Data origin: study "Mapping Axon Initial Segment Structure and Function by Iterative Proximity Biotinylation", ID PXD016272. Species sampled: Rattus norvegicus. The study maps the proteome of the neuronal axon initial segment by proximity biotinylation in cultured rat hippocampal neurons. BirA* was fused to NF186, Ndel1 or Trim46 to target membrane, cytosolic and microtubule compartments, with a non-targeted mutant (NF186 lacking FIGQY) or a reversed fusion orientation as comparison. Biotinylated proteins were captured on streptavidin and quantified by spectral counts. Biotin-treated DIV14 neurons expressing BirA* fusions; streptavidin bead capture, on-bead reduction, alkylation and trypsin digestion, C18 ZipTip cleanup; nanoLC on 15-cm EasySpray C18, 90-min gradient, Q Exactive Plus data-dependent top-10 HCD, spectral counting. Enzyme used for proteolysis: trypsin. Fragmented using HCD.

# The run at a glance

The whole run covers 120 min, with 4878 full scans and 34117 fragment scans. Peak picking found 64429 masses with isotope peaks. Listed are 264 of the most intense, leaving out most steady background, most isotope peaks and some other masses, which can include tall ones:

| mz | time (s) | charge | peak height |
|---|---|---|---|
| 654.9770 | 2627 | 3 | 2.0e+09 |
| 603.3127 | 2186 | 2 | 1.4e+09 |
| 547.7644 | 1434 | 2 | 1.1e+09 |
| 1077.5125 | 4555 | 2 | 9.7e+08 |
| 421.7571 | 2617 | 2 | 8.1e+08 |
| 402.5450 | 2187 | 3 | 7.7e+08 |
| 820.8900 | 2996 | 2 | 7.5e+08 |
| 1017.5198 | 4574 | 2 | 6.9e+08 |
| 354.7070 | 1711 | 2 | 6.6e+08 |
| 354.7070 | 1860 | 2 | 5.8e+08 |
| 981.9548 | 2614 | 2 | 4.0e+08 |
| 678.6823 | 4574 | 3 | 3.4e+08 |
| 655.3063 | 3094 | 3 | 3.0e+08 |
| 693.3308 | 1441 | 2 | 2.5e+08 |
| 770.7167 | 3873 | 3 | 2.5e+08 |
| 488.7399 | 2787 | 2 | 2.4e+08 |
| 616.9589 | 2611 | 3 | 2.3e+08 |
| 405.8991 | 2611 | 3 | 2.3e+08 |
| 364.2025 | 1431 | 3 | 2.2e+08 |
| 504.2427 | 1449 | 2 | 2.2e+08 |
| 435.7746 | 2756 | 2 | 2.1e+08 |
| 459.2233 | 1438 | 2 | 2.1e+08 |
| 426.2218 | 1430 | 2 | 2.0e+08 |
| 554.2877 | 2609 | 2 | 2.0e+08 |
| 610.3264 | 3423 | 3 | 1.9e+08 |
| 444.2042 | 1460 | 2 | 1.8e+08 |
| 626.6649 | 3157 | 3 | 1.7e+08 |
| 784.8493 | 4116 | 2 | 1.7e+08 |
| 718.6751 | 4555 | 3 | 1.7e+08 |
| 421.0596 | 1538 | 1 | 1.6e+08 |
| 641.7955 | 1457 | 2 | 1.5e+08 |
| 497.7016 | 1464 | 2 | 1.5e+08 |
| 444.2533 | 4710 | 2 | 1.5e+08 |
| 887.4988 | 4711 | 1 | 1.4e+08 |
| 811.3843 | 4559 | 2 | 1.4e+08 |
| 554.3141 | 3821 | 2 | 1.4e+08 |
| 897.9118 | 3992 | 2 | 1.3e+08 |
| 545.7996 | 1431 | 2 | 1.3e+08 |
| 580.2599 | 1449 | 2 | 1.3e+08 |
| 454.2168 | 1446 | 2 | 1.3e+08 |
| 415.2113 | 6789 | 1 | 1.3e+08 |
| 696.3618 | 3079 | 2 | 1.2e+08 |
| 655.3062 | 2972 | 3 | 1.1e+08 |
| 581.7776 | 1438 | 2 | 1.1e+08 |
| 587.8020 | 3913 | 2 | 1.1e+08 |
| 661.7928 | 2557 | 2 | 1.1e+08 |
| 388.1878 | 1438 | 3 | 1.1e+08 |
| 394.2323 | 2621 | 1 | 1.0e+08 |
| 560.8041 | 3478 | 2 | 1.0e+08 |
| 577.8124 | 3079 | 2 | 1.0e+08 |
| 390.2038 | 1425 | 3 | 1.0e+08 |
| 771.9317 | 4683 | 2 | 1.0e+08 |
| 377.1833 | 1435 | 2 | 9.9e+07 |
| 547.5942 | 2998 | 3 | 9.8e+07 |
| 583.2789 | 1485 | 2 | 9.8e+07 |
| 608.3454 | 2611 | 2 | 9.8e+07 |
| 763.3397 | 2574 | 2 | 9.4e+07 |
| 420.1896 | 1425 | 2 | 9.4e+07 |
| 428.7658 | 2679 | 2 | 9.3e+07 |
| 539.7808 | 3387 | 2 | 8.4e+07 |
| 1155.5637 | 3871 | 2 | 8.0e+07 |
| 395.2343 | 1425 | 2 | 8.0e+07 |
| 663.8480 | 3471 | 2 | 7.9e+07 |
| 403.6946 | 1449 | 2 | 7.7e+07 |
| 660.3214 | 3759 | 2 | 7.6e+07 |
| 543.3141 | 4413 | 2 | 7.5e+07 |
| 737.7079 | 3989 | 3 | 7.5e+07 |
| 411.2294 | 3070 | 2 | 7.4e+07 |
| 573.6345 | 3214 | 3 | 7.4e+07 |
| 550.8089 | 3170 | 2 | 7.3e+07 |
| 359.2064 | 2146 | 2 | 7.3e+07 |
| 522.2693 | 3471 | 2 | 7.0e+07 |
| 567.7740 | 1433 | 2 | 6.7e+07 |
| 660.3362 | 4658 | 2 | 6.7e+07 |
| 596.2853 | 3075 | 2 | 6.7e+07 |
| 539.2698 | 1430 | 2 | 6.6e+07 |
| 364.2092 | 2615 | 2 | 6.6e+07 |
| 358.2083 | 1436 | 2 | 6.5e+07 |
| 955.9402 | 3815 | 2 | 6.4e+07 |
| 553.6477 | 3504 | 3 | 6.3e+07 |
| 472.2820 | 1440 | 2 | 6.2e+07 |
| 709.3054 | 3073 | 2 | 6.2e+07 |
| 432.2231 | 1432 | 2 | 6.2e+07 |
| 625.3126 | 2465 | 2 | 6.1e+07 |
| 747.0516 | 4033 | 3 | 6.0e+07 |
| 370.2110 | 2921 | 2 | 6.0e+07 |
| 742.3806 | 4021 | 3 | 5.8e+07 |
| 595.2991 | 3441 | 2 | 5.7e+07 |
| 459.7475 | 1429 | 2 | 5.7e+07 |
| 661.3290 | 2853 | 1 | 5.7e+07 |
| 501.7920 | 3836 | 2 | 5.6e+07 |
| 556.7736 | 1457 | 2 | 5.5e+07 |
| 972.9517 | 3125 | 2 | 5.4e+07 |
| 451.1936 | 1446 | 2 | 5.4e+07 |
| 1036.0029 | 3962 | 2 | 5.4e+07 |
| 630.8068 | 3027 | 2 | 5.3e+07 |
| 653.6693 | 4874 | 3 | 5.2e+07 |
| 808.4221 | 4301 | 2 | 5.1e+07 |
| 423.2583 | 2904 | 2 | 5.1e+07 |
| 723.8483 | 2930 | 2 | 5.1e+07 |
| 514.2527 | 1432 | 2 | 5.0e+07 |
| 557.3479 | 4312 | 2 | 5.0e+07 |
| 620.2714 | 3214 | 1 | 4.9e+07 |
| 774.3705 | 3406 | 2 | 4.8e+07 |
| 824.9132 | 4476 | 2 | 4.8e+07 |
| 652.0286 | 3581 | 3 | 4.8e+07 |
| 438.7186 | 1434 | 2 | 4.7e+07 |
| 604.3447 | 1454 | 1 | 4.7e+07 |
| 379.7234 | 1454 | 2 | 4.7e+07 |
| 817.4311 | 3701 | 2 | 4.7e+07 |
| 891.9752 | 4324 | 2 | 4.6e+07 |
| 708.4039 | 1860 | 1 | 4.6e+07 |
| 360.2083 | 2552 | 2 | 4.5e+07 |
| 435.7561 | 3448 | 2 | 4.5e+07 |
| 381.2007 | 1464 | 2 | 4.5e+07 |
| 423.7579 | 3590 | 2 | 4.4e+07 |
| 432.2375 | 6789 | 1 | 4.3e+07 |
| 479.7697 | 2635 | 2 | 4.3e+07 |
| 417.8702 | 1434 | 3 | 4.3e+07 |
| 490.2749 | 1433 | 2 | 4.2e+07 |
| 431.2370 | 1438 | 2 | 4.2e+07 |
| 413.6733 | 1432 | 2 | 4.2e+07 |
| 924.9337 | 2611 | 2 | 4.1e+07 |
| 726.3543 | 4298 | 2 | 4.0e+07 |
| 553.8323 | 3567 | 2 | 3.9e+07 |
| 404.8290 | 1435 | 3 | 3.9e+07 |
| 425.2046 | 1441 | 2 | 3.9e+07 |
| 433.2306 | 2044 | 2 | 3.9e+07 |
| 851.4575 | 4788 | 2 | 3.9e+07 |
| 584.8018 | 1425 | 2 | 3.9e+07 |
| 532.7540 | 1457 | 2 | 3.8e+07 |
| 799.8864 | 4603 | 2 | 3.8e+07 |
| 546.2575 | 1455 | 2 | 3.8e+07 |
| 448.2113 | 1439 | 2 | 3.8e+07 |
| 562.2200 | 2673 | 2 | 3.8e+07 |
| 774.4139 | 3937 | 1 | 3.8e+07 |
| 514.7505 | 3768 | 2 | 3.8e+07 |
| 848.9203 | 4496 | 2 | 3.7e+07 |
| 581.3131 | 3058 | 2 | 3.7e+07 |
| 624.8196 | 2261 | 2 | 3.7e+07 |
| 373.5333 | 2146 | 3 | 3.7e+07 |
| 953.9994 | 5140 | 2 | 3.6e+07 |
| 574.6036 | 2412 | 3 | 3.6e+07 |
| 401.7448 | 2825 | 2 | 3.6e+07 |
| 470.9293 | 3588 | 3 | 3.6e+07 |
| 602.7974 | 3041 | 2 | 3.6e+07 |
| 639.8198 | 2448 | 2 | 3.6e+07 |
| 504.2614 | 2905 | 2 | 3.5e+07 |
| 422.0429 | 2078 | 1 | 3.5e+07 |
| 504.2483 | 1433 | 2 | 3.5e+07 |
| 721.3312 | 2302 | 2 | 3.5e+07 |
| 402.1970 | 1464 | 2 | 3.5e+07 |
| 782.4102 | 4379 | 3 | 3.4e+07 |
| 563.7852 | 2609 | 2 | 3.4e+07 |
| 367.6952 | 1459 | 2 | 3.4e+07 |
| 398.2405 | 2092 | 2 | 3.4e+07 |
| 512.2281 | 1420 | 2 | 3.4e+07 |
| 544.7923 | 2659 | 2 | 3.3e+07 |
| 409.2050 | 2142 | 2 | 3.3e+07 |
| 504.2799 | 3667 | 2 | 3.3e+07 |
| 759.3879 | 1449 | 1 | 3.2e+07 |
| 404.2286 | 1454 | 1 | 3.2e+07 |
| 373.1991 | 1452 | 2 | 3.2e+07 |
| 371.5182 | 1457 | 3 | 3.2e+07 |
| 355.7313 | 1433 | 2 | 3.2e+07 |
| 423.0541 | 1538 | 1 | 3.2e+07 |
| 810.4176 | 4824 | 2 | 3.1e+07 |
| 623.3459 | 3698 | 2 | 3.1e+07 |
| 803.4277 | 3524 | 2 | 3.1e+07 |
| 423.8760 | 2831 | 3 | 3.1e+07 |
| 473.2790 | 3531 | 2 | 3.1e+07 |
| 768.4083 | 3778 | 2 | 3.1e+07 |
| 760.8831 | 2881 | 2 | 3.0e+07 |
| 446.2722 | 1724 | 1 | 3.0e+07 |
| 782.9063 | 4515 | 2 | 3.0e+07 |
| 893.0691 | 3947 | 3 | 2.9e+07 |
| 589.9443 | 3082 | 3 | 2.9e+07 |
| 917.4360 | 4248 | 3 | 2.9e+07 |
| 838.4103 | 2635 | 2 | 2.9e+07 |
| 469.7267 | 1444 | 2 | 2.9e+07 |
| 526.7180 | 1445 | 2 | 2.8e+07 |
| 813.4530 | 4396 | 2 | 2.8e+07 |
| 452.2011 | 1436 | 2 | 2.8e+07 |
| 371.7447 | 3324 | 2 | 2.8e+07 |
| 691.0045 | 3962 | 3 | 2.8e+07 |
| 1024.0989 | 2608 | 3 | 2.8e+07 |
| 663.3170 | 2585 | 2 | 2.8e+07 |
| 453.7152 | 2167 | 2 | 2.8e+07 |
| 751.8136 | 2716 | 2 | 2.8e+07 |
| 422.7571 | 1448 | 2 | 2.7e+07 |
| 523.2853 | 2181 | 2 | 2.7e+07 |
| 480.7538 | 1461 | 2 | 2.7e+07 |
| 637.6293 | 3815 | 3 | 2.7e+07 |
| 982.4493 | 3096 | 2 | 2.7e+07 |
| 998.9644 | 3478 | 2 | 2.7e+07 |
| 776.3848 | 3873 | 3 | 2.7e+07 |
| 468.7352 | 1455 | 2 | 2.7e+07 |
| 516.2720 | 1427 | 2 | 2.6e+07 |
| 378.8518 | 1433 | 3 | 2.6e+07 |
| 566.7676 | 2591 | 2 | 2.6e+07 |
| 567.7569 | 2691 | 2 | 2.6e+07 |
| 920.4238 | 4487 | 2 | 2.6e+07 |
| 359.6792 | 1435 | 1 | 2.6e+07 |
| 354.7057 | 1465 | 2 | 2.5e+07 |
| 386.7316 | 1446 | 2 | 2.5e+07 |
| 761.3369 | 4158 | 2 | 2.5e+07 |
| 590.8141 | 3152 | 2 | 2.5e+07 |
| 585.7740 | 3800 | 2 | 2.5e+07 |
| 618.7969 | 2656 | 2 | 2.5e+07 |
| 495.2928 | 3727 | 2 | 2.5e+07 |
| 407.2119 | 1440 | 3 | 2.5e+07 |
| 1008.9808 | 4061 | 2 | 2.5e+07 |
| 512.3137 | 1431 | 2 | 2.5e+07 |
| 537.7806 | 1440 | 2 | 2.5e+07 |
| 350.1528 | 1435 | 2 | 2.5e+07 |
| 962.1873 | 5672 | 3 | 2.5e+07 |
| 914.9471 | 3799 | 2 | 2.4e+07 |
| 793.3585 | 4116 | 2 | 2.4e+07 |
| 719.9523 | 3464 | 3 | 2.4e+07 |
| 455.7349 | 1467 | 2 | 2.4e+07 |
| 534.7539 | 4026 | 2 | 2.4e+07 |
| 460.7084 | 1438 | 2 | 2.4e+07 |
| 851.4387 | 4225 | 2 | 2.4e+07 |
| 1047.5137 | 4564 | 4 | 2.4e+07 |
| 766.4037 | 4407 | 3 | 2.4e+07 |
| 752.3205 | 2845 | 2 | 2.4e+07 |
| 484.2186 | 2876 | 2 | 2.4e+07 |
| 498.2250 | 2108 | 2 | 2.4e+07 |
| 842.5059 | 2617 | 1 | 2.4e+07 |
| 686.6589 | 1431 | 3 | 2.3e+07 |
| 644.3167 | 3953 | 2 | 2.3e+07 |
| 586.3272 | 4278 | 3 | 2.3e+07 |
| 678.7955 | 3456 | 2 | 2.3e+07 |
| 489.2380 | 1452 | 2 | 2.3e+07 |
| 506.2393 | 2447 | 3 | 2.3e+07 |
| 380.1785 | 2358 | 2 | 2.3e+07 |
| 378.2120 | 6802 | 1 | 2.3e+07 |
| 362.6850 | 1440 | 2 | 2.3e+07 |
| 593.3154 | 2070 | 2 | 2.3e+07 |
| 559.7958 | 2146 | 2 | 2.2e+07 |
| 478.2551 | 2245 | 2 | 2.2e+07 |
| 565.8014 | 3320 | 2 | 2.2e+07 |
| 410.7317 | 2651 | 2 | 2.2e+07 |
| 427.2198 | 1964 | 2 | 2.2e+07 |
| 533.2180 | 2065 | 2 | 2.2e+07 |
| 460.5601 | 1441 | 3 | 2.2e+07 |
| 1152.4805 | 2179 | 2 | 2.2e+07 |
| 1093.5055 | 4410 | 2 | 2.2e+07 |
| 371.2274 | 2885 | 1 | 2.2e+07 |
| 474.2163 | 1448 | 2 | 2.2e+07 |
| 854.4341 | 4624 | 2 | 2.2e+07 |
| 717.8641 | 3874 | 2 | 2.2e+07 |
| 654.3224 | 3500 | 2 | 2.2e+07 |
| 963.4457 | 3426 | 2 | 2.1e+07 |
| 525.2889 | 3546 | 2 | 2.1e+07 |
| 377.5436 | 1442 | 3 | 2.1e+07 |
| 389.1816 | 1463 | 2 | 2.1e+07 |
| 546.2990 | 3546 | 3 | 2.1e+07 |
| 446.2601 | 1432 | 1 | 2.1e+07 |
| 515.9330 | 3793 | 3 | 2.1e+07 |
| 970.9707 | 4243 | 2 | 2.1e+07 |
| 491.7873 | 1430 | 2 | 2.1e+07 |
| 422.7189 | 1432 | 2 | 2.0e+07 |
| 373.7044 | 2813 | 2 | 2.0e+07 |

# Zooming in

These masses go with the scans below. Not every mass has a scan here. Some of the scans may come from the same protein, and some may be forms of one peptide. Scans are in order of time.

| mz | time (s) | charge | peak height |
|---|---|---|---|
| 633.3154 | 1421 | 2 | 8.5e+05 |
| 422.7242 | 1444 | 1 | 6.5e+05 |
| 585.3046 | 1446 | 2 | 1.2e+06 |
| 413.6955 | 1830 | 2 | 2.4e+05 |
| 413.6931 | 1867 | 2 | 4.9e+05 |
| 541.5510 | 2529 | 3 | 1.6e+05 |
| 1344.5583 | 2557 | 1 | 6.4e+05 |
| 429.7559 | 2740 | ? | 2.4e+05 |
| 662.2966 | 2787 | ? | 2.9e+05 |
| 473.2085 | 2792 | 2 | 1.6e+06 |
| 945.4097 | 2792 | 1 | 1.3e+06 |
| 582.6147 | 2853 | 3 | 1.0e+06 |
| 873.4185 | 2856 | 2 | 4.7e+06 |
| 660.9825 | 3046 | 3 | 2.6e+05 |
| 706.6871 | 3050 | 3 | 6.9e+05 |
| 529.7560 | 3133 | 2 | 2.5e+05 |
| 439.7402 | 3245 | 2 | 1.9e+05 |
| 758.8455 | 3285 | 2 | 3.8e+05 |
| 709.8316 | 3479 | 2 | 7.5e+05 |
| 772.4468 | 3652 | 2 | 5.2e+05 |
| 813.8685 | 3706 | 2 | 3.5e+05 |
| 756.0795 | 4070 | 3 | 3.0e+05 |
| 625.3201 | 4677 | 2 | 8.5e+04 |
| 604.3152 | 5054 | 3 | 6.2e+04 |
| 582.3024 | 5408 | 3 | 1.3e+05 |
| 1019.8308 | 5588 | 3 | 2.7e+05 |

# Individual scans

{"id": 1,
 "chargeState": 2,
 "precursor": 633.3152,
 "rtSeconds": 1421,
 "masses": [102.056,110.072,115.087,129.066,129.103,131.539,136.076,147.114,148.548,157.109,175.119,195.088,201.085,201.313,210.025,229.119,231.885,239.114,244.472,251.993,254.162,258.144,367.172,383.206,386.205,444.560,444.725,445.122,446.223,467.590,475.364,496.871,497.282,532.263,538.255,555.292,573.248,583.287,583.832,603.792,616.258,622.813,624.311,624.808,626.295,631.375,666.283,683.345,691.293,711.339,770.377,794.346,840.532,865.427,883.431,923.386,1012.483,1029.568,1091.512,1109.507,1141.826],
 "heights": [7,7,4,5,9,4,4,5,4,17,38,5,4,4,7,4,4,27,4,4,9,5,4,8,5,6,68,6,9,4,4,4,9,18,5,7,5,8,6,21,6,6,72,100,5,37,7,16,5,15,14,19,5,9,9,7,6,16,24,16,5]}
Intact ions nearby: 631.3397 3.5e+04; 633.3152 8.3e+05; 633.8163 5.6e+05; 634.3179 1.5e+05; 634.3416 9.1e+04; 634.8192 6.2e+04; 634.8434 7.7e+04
Fragment ions: 175.119 [y1 +R], 555.292 [y5], 683.345 [y7 +GA], 883.431 [y9 +AE], 1012.483 [y10 +E], 1109.507 [y11 +P], 254.162 [b2 +RP], 383.206 [b3 +E], 583.287 [b5 +AE], 711.339 [b7 +GA], 865.427 [b9 +PG], 1091.512 [b11 +PE], 157.109 [y1-H2O], 538.255 [y5-NH3], 624.311 [p-H2O^2+], 624.808 [p-NH3^2+], 129.066 [int GA], 102.056 [Imm-E]
First choice: RPEAEGAPGPER, 99%
Protein: ubiquitinyl hydrolase 1 (Otud7a, A0ABK0LYK0)

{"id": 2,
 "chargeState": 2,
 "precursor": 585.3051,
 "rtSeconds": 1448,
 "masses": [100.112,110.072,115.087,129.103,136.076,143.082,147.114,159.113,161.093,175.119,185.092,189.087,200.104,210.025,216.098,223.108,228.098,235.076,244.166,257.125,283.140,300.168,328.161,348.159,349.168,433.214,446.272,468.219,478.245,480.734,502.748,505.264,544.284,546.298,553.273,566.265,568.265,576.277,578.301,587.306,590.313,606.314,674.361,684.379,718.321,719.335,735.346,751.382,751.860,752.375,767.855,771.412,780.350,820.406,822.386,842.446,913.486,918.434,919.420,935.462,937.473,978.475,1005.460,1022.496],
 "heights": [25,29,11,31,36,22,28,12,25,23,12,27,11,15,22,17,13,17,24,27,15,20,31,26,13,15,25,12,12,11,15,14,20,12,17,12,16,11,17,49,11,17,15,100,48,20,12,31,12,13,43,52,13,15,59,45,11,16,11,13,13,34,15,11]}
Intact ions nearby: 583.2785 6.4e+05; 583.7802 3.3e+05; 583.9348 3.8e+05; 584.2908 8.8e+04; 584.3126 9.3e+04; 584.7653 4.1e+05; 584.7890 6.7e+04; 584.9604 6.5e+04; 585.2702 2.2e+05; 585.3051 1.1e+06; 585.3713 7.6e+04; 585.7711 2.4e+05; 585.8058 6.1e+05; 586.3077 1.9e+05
Fragment ions: 175.119 [y1 +R], 684.379 [y8], 771.412 [y9 +S], 842.446 [y10 +A], 913.486 [y11 +A], 143.082 [b2 +AA], 200.104 [b3 +G], 257.125 [b4 +G], 328.161 [b5 +A], 505.264 [y13-H2O^2+], 468.219 [b7-H2O], 115.087 [a2], 300.168 [a5]
First choice: AAGGAASPGLGGGAR, 99%
Protein: ubiquitinyl hydrolase 1 (Otud7a, A0ABK0LYK0)

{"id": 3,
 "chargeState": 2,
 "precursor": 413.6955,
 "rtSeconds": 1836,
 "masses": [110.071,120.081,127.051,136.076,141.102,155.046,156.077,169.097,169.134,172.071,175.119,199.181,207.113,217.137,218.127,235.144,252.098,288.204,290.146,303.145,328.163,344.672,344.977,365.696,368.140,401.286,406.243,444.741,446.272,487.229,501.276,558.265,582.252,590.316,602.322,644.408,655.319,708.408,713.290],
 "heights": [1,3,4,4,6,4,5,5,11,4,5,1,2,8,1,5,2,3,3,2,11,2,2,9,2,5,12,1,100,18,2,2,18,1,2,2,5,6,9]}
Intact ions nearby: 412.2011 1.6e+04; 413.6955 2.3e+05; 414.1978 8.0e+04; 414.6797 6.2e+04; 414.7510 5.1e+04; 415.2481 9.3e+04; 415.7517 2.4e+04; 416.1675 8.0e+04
Fragment ions: 582.252 [y5], 217.137 [a2]
First choice: MLSSTC[Carbamidomethyl]K, 60%; or something else, 40%
Protein: Ubiquitin specific protease 40, isoform CRA_n (Usp40, A6JQG8), if the peptide is right

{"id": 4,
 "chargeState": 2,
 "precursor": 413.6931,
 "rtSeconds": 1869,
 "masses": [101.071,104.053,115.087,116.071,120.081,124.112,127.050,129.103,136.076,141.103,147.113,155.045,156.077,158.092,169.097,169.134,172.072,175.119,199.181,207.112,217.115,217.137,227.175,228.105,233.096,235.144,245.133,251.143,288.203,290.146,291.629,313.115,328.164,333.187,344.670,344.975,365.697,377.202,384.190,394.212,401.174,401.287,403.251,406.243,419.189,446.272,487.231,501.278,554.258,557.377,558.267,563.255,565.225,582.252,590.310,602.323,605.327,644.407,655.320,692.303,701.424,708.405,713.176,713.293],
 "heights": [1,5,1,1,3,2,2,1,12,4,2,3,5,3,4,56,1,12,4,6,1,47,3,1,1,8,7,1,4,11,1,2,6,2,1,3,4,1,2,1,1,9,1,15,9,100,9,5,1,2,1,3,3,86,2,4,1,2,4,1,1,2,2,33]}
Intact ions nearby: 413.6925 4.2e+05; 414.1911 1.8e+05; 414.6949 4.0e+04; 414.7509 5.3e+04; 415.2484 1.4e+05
Fragment ions: 147.113 [y1 +K], 582.252 [y5], 291.629 [y5^2+], 245.133 [b2 +ML], 419.189 [b4 +SS], 129.103 [y1-H2O], 565.225 [y5-NH3], 217.137 [a2], 104.053 [Imm-M]
First choice: MLSSTC[Carbamidomethyl]K, 55%; or something else, 45%
Protein: Ubiquitin specific protease 40, isoform CRA_n (Usp40, A6JQG8), if the peptide is right

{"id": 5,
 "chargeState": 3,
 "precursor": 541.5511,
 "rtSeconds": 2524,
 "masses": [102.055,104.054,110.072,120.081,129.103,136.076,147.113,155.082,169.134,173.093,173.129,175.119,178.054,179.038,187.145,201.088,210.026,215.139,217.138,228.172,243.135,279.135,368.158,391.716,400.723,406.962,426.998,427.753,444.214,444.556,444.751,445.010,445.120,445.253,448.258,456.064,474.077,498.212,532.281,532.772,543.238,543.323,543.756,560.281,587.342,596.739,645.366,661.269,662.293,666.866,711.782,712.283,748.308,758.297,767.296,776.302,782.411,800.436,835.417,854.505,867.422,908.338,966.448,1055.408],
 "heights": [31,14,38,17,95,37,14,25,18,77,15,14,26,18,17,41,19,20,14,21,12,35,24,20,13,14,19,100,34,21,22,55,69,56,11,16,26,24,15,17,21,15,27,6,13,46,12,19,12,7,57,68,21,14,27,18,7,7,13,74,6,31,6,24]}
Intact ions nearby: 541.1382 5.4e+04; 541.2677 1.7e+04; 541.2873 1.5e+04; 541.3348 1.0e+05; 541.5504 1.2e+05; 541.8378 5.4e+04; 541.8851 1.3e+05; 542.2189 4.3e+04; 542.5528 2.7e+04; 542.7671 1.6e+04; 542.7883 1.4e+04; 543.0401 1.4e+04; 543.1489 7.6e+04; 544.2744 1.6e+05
Fragment ions: 175.119 [y1 +R], 498.212 [y3 +C[Carbamidomethyl]Y], 661.269 [y4 +Y], 748.308 [y5 +S], 908.338 [y6 +C[Carbamidomethyl]], 1055.408 [y7 +F], 596.739 [y8^2+ +H], 711.782 [y10^2+ +TE], 776.302 [y11^2+ +E], 201.088 [b2 +AE], 767.296 [y11-H2O^2+], 173.093 [a2], 368.158 [int TEH], 102.055 [Imm-E], 110.072 [Imm-H], 120.081 [Imm-F], 136.076 [Imm-Y], 712.283 [y10^2+ M+1]
First choice: AETEHFC[Carbamidomethyl]SYC[Carbamidomethyl]YR, 99%
Protein: ubiquitinyl hydrolase 1 (Otud7a, A0ABK0LYK0)

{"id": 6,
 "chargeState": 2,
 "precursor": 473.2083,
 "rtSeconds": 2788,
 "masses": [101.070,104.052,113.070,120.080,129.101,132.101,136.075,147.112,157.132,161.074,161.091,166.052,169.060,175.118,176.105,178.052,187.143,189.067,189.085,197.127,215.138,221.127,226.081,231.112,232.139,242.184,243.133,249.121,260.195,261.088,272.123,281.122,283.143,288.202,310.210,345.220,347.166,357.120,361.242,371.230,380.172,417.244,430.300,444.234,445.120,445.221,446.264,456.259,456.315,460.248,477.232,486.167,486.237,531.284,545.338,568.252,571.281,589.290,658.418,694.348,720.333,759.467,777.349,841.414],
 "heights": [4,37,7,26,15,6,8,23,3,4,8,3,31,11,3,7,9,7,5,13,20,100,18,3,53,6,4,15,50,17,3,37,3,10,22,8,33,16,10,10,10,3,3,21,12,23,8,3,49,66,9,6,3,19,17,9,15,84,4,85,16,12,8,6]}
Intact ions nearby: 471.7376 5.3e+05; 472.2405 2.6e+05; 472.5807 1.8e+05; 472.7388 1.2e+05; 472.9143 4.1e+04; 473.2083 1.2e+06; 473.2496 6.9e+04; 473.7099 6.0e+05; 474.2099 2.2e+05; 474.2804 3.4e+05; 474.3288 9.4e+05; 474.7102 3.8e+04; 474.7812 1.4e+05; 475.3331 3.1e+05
Fragment ions: 175.118 [y1 +R], 288.202 [y2 +L], 417.244 [y3 +E], 589.290 [y5 +GD], 720.333 [y6 +M], 226.081 [b2 +[Gln->pyro-Glu]-QN], 357.120 [b3 +M], 571.281 [y5-H2O], 101.070 [Imm-Q], 104.052 [Imm-M]
First choice: [Gln->pyro-Glu]-QNMGDELR, 99%
Protein: Ig-like domain-containing protein (A0ABK0L7U5)

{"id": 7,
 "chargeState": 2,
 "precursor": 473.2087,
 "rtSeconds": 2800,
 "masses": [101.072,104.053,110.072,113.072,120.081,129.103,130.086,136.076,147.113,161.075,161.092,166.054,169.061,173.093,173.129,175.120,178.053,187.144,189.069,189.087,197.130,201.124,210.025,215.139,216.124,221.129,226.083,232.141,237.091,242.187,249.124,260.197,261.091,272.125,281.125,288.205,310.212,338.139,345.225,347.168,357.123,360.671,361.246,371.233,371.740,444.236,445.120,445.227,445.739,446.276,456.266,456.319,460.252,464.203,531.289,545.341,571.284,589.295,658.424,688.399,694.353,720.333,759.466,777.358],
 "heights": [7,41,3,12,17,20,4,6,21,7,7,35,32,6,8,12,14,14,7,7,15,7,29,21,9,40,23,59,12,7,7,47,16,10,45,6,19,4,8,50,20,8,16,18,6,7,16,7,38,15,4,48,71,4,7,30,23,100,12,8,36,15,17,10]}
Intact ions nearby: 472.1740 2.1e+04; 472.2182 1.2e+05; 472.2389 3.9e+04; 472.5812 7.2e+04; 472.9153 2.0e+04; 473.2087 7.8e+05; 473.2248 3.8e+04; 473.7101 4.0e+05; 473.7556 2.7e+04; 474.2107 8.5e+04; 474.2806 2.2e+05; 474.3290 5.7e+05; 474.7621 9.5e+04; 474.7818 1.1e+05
Same precursor as scan 6 and at about the same time. The peaks in common include scan 6's b2, b3, y1, y2, y5 and y6.
Fragment ions: 175.120 [y1 +R], 288.205 [y2 +L], 589.295 [y5 +GDE], 720.333 [y6 +M], 360.671 [y6^2+], 226.083 [b2 +[Gln->pyro-Glu]-QN], 357.123 [b3 +M], 571.284 [y5-H2O], 464.203 [p-H2O^2+], 101.072 [Imm-Q], 104.053 [Imm-M]
First choice: [Gln->pyro-Glu]-QNMGDELR, 95%
Protein: Ig-like domain-containing protein (A0ABK0L7U5)

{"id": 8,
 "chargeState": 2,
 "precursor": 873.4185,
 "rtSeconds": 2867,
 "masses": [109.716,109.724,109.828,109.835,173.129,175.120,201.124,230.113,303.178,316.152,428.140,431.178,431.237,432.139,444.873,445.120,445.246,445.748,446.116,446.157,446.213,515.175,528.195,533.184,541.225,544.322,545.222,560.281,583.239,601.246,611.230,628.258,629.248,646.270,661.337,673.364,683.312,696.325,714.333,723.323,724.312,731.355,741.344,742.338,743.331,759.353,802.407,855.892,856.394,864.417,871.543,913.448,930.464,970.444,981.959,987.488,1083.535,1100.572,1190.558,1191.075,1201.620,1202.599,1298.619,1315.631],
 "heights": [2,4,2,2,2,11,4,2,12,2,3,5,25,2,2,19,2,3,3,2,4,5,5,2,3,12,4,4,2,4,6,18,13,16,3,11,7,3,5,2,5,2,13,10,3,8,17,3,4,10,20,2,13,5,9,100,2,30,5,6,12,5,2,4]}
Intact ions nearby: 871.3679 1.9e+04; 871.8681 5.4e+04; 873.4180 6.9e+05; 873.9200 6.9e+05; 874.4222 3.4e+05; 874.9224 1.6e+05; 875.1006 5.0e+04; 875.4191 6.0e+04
Fragment ions: 175.120 [y1 +R], 303.178 [y2 +Q], 431.237 [y3 +Q], 544.322 [y4 +I], 673.364 [y5 +E], 802.407 [y6 +E], 930.464 [y7 +Q], 987.488 [y8 +G], 1100.572 [y9 +I], 1201.620 [y10 +T], 201.124 [b2 +LS], 316.152 [b3 +D], 431.178 [b4 +D], 545.222 [b5 +N], 646.270 [b6 +T], 759.353 [b7 +I], 913.448 [y7-NH3], 528.195 [b5-NH3], 628.258 [b6-H2O], 629.248 [b6-NH3], 741.344 [b7-H2O], 173.129 [a2], 731.355 [a7], 864.417 [p-H2O^2+], 432.139 [int SDDN]
First choice: LSDDNTIGQEEIQQR, 99%
Protein: Spectrin alpha chain, non-erythrocytic 1 (Sptan1, P16086)

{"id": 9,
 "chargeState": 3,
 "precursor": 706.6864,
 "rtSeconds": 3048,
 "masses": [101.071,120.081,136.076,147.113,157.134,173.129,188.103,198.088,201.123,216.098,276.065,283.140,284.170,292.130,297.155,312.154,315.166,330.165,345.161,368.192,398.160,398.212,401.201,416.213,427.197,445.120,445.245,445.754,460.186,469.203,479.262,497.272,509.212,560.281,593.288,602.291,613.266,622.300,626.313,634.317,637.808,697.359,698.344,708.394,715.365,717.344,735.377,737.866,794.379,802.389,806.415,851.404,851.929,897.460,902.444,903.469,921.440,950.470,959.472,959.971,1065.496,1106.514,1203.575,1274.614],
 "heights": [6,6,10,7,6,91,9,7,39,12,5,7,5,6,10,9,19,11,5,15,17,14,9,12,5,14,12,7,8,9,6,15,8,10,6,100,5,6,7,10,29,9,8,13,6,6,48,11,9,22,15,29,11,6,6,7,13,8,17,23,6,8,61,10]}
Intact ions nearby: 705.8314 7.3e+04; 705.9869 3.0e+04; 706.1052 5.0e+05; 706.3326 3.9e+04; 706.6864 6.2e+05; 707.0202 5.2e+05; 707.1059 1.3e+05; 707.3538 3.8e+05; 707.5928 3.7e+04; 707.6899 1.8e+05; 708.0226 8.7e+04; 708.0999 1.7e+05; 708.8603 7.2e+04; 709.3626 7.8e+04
Fragment ions: 147.113 [y1 +K], 284.170 [y2 +H], 735.377 [y7], 368.192 [y7^2+], 806.415 [y8 +A], 921.440 [y9 +D], 1106.514 [y12 +GGA], 1203.575 [y13 +P], 602.291 [y13^2+], 1274.614 [y14 +A], 637.808 [y14^2+], 737.866 [y16^2+ +SL], 802.389 [y17^2+ +E], 851.929 [y18^2+ +V], 902.444 [y19^2+ +T], 959.472 [y20^2+ +N], 201.123 [b2 +TV], 315.166 [b3 +N], 416.213 [b4 +T], 593.288 [y13-H2O^2+], 950.470 [y20-H2O^2+], 297.155 [b3-H2O], 497.272 [b5-H2O], 626.313 [b6-H2O], 897.460 [b9-H2O], 173.129 [a2], 188.103 [int NT-CO], 198.088 [int NT-H2O], 216.098 [int NT], 283.140 [int APGG], 312.154 [int TVE-H2O], 330.165 [int TVE], 401.201 [int ESLA], 469.203 [int PGGADA], 959.971 [y20^2+ M+1]
First choice: TVNTVESLAPGGADAPGPAEHK, 99%
Protein: ubiquitinyl hydrolase 1 (Otud7a, A0ABK0LYK0)

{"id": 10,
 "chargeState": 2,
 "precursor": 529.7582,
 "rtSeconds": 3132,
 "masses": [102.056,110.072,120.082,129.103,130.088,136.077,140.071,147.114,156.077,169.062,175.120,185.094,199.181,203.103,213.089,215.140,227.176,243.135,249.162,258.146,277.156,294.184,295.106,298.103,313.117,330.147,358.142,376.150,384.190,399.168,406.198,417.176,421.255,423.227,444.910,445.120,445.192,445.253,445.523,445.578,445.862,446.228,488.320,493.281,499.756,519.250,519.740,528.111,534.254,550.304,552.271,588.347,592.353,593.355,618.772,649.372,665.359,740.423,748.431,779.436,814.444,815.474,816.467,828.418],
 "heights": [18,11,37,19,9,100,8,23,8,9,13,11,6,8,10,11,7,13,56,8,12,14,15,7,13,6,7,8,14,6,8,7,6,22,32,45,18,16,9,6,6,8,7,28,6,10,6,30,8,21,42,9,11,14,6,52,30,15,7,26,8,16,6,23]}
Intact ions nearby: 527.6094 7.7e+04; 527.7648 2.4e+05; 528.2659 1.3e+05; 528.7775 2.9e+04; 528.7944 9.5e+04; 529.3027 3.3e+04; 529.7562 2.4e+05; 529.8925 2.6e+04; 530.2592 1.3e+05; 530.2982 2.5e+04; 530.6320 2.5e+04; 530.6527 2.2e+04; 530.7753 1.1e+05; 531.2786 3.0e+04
Fragment ions: 147.114 [y1 +K], 423.227 [y3 +FE], 552.271 [y4 +E], 665.359 [y5 +L], 828.418 [y6 +Y], 129.103 [y1-H2O], 130.088 [y1-NH3], 258.146 [y2-H2O], 406.198 [y3-NH3], 213.089 [b2-H2O], 376.150 [b3-H2O], 102.056 [a1], 203.103 [a2], 519.250 [int LEFE], 120.082 [Imm-F], 136.077 [Imm-Y]
First choice: ETYLEFEK, 99%
Protein: PH and SEC7 domain-containing protein 1 (Psd, Q9ESQ7)

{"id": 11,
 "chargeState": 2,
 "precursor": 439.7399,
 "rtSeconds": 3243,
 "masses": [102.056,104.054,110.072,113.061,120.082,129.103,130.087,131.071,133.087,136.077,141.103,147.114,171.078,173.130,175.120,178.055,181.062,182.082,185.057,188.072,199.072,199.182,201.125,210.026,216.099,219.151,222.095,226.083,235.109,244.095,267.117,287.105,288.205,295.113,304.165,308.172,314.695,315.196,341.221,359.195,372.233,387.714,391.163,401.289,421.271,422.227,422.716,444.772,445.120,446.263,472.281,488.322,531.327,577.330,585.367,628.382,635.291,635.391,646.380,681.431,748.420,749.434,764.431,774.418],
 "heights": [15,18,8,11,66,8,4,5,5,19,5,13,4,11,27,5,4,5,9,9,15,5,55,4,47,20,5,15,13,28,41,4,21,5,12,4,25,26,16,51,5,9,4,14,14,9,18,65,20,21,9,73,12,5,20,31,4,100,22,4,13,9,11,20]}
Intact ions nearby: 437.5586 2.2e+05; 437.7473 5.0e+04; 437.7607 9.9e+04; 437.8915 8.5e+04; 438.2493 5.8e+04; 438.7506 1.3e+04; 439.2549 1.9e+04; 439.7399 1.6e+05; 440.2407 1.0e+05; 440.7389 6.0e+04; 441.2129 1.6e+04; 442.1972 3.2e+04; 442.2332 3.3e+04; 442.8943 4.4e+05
Fragment ions: 175.120 [y1 +R], 288.205 [y2 +L], 401.289 [y3 +I], 488.322 [y4 +S], 635.391 [y5 +F], 764.431 [y6 +E], 244.095 [b2 +NE], 391.163 [b3 +F], 226.083 [b2-H2O], 216.099 [a2], 102.056 [Imm-E], 120.082 [Imm-F]
First choice: NEFSILR, 99%
Protein: Renin receptor (Atp6ap2, Q6AXS4)

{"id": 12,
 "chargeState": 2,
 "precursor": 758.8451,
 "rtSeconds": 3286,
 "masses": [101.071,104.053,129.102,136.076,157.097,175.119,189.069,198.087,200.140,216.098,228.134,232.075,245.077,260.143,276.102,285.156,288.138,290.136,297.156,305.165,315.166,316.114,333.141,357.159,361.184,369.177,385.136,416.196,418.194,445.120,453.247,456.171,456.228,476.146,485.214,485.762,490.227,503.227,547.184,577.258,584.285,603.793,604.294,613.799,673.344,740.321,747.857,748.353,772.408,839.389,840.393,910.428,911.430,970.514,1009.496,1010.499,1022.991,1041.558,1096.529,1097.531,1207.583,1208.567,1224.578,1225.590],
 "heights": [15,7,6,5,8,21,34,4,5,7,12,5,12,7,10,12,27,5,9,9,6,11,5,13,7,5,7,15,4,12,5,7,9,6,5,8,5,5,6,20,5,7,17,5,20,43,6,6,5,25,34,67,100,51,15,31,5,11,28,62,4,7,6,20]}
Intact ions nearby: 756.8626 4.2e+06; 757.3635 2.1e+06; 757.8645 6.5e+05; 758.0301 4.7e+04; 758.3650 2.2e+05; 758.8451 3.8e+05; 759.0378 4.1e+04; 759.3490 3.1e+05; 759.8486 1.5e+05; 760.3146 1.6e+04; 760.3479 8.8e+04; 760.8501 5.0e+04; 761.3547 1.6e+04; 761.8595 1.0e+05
Fragment ions: 276.102 [y2 +PC[Carbamidomethyl]], 673.344 [y6], 772.408 [y7 +V], 970.514 [y9 +PT], 485.762 [y9^2+], 1041.558 [y10 +A], 245.077 [b2 +DE], 316.114 [b3 +A], 476.146 [b4 +C[Carbamidomethyl]], 547.184 [b5 +A], 1224.578 [b12-NH3]
First choice: DEAC[Carbamidomethyl]APTVGALRPC[Carbamidomethyl], 99%
Protein: ubiquitinyl hydrolase 1 (Otud7a, A0ABK0LYK0)

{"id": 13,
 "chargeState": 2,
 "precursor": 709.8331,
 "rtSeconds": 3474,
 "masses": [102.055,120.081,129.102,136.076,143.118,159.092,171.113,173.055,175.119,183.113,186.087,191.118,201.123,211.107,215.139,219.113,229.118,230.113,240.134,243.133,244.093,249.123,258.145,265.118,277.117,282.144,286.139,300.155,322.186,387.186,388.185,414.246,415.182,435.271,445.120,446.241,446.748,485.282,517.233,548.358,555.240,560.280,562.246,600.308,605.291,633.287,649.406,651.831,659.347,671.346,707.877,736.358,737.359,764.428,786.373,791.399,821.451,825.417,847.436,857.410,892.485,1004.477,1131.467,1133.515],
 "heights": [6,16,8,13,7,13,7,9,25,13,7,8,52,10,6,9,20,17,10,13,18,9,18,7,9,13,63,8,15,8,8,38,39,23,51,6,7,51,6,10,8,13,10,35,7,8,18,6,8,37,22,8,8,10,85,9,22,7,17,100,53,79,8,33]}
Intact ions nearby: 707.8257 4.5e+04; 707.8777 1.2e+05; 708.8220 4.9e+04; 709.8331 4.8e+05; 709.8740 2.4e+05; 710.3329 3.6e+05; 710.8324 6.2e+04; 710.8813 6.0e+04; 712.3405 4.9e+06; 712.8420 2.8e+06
Fragment ions: 175.119 [y1 +R], 414.246 [y4 +PAA], 485.282 [y5 +A], 600.308 [y6 +D], 671.346 [y7 +A], 786.373 [y8 +D], 857.410 [y9 +A], 1004.477 [y10 +F], 1133.515 [y11 +E], 173.055 [b2 +DG], 286.139 [b3 +L], 415.182 [b4 +E], 562.246 [b5 +F], 633.287 [b6 +A], 258.145 [a3], 387.186 [a4], 605.291 [a6], 143.118 [int GL-CO], 171.113 [int GL], 191.118 [int FA-CO], 215.139 [int LE-CO], 219.113 [int FA], 240.134 [int APA], 243.133 [int LE], 249.123 [int EF-CO], 277.117 [int EF], 282.144 [int GLE-H2O], 300.155 [int GLE], 102.055 [Imm-E], 120.081 [Imm-F]
First choice: DGLEFADADAPAAR, 99%
Protein: ubiquitinyl hydrolase 1 (Otud7a, A0ABK0LYK0)

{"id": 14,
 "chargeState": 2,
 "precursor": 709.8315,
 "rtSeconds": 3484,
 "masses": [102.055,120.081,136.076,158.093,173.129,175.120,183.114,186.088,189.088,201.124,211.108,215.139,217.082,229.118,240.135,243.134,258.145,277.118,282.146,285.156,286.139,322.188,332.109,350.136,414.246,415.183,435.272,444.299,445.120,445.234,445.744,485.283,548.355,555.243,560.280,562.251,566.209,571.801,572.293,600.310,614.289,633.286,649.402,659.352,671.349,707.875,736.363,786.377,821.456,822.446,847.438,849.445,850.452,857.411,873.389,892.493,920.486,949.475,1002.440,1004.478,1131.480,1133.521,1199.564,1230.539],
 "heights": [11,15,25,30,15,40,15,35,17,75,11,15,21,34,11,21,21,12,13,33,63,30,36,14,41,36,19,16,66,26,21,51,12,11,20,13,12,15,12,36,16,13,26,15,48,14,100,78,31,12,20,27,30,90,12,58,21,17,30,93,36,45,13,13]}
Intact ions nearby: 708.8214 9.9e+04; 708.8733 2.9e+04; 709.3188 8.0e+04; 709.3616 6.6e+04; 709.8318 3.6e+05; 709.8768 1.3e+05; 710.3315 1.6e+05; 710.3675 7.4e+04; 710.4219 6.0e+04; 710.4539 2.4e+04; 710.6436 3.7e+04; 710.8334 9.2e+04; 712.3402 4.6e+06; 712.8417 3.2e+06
Same precursor as scan 13 and at about the same time. Shared peaks include that scan's y4, y5, y6, y7, y8, y9, y10 and y11.
Fragment ions: 175.120 [y1 +R], 414.246 [y4 +PAA], 485.283 [y5 +A], 600.310 [y6 +D], 671.349 [y7 +A], 786.377 [y8 +D], 857.411 [y9 +A], 1004.478 [y10 +F], 1133.521 [y11 +E], 286.139 [b3 +DGL], 415.183 [b4 +E], 562.251 [b5 +F], 633.286 [b6 +A], 158.093 [y1-NH3], 258.145 [a3], 240.135 [int APA], 102.055 [Imm-E], 120.081 [Imm-F]
First choice: DGLEFADADAPAAR, 99%
Protein: ubiquitinyl hydrolase 1 (Otud7a, A0ABK0LYK0)

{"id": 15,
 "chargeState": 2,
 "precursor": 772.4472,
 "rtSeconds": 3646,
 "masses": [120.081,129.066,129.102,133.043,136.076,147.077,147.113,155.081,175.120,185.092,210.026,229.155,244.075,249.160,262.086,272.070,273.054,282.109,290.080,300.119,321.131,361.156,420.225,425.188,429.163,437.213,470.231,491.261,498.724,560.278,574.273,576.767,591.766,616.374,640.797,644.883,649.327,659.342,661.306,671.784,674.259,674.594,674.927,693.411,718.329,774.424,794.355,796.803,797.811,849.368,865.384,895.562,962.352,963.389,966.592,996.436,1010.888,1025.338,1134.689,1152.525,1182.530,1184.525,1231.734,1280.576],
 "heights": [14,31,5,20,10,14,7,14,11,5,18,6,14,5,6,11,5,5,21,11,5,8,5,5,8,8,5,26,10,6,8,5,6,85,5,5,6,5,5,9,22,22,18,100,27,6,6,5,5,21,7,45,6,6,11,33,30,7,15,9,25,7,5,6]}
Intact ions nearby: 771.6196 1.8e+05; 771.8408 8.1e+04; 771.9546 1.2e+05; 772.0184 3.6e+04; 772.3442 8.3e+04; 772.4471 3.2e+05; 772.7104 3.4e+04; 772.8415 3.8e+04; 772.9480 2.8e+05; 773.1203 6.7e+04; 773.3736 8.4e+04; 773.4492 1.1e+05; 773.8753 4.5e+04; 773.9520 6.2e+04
Fragment ions: 147.113 [y1 +K], 895.562 [y8], 966.592 [y9 +A], 1134.689 [y11 +PA], 1231.734 [y12 +P], 616.374 [y12^2+], 644.883 [y13^2+ +G], 693.411 [y14^2+ +P], 649.327 [b8], 129.102 [y1-H2O], 560.278 [b7-H2O], 420.225 [int PGPPA], 491.261 [int PGPPAA]
First choice: ASPGPPAAPPTQLVLK, 90%
Protein: ubiquitinyl hydrolase 1 (Otud7a, A0ABK0LYK0)

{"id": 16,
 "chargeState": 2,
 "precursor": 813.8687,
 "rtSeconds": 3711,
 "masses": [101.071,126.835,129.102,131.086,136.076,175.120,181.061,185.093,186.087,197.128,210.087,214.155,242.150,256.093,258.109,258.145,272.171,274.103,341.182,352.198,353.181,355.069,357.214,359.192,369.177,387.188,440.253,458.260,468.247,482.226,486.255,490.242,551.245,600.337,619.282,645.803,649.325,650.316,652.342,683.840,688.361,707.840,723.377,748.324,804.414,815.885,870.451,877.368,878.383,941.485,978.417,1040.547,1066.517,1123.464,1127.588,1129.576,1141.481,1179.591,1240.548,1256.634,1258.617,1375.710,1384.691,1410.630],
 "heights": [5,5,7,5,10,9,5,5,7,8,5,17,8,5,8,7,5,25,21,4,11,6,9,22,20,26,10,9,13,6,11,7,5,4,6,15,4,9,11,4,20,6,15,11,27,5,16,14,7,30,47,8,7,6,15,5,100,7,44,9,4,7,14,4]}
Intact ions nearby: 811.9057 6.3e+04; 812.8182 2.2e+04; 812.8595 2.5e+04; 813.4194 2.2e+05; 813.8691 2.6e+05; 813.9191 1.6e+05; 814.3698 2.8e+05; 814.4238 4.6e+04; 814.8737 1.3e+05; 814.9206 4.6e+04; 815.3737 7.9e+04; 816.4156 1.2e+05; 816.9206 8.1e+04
Fragment ions: 175.120 [y1 +R], 490.242 [y3 +WE], 619.282 [y4 +E], 748.324 [y5 +E], 877.368 [y6 +E], 978.417 [y7 +T], 1141.481 [y8 +Y], 1240.548 [y9 +V], 274.103 [b3 +ESG], 387.188 [b4 +L], 486.255 [b5 +V], 649.325 [b6 +Y], 1123.464 [y8-H2O], 256.093 [b3-H2O], 369.177 [b4-H2O], 468.247 [b5-H2O], 359.192 [a4], 458.260 [a5], 258.145 [int SGL], 357.214 [int SGLV], 136.076 [Imm-Y]
First choice: ESGLVYTEEEWER, 99%
Protein: ubiquitinyl hydrolase 1 (Otud7a, A0ABK0LYK0)
Looks chimeric with: QIQESVAFASQVYR (2+), giving 242.150 [b2], 652.342 [y5], 723.377 [y6], 870.451 [y7], 941.485 [y8], 1040.547 [y9], 1127.588 [y10], 1256.634 [y11], 1384.691 [y12]

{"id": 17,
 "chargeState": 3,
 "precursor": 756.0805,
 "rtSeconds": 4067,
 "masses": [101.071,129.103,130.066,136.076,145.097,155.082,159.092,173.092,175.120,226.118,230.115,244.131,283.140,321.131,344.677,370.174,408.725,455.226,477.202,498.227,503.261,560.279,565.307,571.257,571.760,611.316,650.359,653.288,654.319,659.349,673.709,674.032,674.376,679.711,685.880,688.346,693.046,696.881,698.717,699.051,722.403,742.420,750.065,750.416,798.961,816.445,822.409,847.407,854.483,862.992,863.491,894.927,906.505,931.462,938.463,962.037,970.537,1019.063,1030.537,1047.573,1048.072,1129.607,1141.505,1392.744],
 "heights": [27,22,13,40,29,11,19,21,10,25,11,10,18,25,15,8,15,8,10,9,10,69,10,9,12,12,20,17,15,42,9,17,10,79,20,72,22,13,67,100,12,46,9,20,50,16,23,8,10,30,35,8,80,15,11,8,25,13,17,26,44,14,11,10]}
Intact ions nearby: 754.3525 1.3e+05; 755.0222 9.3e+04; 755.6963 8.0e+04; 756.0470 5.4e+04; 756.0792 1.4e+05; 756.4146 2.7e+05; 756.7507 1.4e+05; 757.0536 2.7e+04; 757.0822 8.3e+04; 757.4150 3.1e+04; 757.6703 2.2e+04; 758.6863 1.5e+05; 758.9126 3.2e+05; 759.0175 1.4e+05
Fragment ions: 175.120 [y1 +R], 688.346 [y6], 344.677 [y6^2+], 816.445 [y7 +K], 408.725 [y7^2+], 931.462 [y8 +D], 1030.537 [y9 +V], 1129.607 [y10 +V], 565.307 [y10^2+], 650.359 [y12^2+ +GI], 685.880 [y13^2+ +A], 742.420 [y14^2+ +L], 798.961 [y15^2+ +L], 862.992 [y16^2+ +Q], 906.505 [y17^2+ +S], 970.537 [y18^2+ +Q], 1019.063 [y19^2+ +P], 679.711 [y19^3+], 1047.573 [y20^2+ +G], 698.717 [y20^3+], 722.403 [y21^3+ +A], 173.092 [b2 +TA], 230.115 [b3 +G], 455.226 [b5 +PQ], 854.483 [y16-NH3^2+], 155.082 [b2-H2O], 653.288 [b7-NH3], 145.097 [a2], 226.118 [int PQ], 244.131 [int DK], 283.140 [int GPQ], 370.174 [int GPQS], 101.071 [Imm-Q], 699.051 [y20^3+ M+1], 863.491 [y16^2+ M+1], 1048.072 [y20^2+ M+1]
First choice: TAGPQSQLLAGIVVDKPPSTMR, 99%
Protein: Gamma-adducin (Add3, Q62847)

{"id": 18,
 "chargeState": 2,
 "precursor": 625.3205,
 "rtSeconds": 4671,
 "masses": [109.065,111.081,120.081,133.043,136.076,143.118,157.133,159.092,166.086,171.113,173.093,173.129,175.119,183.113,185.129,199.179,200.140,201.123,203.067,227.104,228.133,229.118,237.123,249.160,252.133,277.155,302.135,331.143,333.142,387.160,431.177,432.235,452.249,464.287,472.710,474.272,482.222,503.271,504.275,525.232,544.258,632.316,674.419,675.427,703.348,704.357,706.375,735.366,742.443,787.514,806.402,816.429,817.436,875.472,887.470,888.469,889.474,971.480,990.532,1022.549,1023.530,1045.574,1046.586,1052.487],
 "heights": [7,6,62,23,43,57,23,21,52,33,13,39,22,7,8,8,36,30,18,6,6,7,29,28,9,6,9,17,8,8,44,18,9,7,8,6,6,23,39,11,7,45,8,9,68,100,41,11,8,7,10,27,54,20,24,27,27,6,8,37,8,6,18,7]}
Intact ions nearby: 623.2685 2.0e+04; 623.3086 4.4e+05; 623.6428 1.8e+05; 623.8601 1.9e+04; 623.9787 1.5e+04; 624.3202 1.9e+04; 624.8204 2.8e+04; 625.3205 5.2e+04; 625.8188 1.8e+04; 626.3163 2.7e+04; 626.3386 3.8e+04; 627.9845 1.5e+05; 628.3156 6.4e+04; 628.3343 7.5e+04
Fragment ions: 166.086 [y1 +F], 237.123 [y2 +A], 706.375 [y7], 203.067 [b2 +SD], 302.135 [b3 +V], 431.177 [b4 +E], 544.258 [b5 +I], 120.081 [Imm-F]
First choice: SDVEIPATVTAF, 99%
Protein: Gamma-adducin (Add3, Q62847)

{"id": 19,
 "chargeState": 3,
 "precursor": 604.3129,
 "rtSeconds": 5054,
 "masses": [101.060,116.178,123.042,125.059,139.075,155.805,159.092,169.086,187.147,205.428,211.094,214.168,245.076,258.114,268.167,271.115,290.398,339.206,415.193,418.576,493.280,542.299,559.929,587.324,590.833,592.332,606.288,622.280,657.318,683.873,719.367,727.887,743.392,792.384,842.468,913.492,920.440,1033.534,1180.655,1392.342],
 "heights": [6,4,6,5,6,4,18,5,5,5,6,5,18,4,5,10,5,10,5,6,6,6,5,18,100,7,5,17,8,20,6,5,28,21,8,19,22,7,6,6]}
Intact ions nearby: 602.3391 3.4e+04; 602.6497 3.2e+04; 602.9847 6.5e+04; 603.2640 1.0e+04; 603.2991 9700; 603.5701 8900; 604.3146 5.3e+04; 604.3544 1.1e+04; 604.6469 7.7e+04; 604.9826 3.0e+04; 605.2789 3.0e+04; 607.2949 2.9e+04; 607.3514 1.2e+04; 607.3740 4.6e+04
Fragment ions: 743.392 [y6], 842.468 [y7 +V], 913.492 [y8 +A], 542.299 [y10^2+ +GL], 1180.655 [y11 +P], 590.833 [y11^2+], 683.873 [y12^2+ +W], 245.076 [b2 +ED], 268.167 [int PGL], 159.092 [Imm-W]
First choice: EDLSWPGLAVGNLFHR, 90%
Protein: Renin receptor (Atp6ap2, Q6AXS4)

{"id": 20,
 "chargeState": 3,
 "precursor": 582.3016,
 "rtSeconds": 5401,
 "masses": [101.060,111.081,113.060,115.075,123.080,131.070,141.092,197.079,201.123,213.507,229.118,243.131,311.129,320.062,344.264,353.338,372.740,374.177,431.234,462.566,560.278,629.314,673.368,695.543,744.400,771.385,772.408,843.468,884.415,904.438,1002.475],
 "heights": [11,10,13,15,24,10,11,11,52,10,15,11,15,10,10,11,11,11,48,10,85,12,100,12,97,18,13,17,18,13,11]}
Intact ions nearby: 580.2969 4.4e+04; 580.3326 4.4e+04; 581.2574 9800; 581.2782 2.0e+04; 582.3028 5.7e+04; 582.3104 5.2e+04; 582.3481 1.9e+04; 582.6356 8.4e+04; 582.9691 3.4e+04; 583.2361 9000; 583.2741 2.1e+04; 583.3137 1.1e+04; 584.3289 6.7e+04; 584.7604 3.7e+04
Fragment ions: 431.234 [y4], 560.278 [y5 +E], 673.368 [y6 +L], 744.400 [y7 +A], 843.468 [y8 +V], 229.118 [b2 +DL], 771.385 [b7], 629.314 [y12-NH3^2+], 884.415 [b8-H2O], 201.123 [a2], 243.131 [int IE]
First choice: DLIEQATMVALEQAGR, 90%
Protein: ubiquitinyl hydrolase 1 (Otud7a, A0ABK0LYK0)

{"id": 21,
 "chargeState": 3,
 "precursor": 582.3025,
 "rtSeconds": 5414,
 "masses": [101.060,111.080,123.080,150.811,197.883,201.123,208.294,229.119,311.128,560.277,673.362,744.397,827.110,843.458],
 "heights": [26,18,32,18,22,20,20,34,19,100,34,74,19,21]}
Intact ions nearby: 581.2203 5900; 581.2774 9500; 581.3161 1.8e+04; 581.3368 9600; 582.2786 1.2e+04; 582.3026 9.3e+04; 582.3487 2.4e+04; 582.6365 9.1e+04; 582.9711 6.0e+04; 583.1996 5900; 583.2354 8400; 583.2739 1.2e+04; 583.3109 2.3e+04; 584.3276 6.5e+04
The same precursor as scan 20 and at about the same time. Recurring here: that scan's b2, y5, y6, y7 and y8.
Fragment ions: 560.277 [y5], 673.362 [y6 +L], 744.397 [y7 +A], 843.458 [y8 +V], 229.119 [b2 +DL], 201.123 [a2]
First choice: DLIEQATMVALEQAGR, 90%
Protein: ubiquitinyl hydrolase 1 (Otud7a, A0ABK0LYK0)

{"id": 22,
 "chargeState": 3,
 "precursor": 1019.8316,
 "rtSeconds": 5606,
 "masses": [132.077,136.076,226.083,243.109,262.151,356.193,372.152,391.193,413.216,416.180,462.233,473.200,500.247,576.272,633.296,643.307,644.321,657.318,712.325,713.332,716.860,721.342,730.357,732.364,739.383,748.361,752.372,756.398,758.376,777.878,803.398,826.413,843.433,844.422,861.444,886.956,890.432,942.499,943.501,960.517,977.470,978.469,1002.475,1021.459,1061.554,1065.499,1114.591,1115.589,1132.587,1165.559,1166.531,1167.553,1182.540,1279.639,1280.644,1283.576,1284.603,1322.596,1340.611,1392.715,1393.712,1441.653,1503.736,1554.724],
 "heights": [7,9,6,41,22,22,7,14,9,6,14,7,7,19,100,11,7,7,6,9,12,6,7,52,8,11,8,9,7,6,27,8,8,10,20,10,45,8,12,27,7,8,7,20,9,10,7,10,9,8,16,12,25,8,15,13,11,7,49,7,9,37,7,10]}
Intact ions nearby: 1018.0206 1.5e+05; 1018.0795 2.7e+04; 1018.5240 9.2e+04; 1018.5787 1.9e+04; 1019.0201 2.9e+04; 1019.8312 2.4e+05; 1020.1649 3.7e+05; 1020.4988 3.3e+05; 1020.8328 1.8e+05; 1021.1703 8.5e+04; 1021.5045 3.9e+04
Fragment ions: none
First choice: none found

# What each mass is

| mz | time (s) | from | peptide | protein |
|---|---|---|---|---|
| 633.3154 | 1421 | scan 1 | RPEAEGAPGPER | Otud7a |
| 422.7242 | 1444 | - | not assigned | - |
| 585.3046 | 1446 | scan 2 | AAGGAASPGLGGGAR | Otud7a |
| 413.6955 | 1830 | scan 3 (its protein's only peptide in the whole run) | MLSSTC[Carbamidomethyl]K (uncertain) | Usp40, if the peptide is right (rests on one peptide) |
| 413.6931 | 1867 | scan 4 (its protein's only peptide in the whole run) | MLSSTC[Carbamidomethyl]K (uncertain) | Usp40, if the peptide is right (rests on one peptide) |
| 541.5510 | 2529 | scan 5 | AETEHFC[Carbamidomethyl]SYC[Carbamidomethyl]YR | Otud7a |
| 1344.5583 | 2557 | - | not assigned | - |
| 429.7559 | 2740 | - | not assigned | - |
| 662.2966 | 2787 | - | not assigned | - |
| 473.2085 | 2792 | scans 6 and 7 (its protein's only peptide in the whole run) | [Gln->pyro-Glu]-QNMGDELR | Ig-like domain-containing protein (A0ABK0L7U5) (rests on one peptide) |
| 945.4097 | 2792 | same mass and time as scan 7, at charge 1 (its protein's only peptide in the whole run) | [Gln->pyro-Glu]-QNMGDELR | Ig-like domain-containing protein (A0ABK0L7U5) (rests on one peptide) |
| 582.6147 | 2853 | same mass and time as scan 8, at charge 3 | LSDDNTIGQEEIQQR | Sptan1 |
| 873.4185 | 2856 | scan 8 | LSDDNTIGQEEIQQR | Sptan1 |
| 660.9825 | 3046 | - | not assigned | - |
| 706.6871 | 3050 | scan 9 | TVNTVESLAPGGADAPGPAEHK | Otud7a |
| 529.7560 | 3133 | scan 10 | ETYLEFEK | Psd |
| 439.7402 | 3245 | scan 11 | NEFSILR | Atp6ap2 |
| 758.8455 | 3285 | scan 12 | DEAC[Carbamidomethyl]APTVGALRPC[Carbamidomethyl] | Otud7a |
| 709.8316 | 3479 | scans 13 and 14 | DGLEFADADAPAAR | Otud7a |
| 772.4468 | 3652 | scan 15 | ASPGPPAAPPTQLVLK | Otud7a |
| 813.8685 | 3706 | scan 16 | ESGLVYTEEEWER | Otud7a |
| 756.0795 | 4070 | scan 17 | TAGPQSQLLAGIVVDKPPSTMR | Add3 |
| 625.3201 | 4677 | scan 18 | SDVEIPATVTAF | Add3 |
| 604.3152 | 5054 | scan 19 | EDLSWPGLAVGNLFHR | Atp6ap2 |
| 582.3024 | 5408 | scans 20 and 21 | DLIEQATMVALEQAGR | Otud7a |
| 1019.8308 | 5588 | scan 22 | not assigned | - |

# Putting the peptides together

- Scans 1, 2, 5, 9, 12, 13, 14, 15, 16, 20 and 21: 9 peptides of ubiquitinyl hydrolase 1 (Otud7a, A0ABK0LYK0). These scans cover residues 172-187, 262-274, 707-734, 752-766, 800-813, 837-858, 871-884 and 912-923 of its 937 residues.
- Scans 11 and 19: 2 peptides of Renin receptor (Atp6ap2, Q6AXS4). These scans cover residues 18-24 and 57-72 of its 350 residues.
- Scans 17 and 18: 2 peptides of Gamma-adducin (Add3, Q62847). These scans cover residues 402-413 and 518-539 of its 705 residues.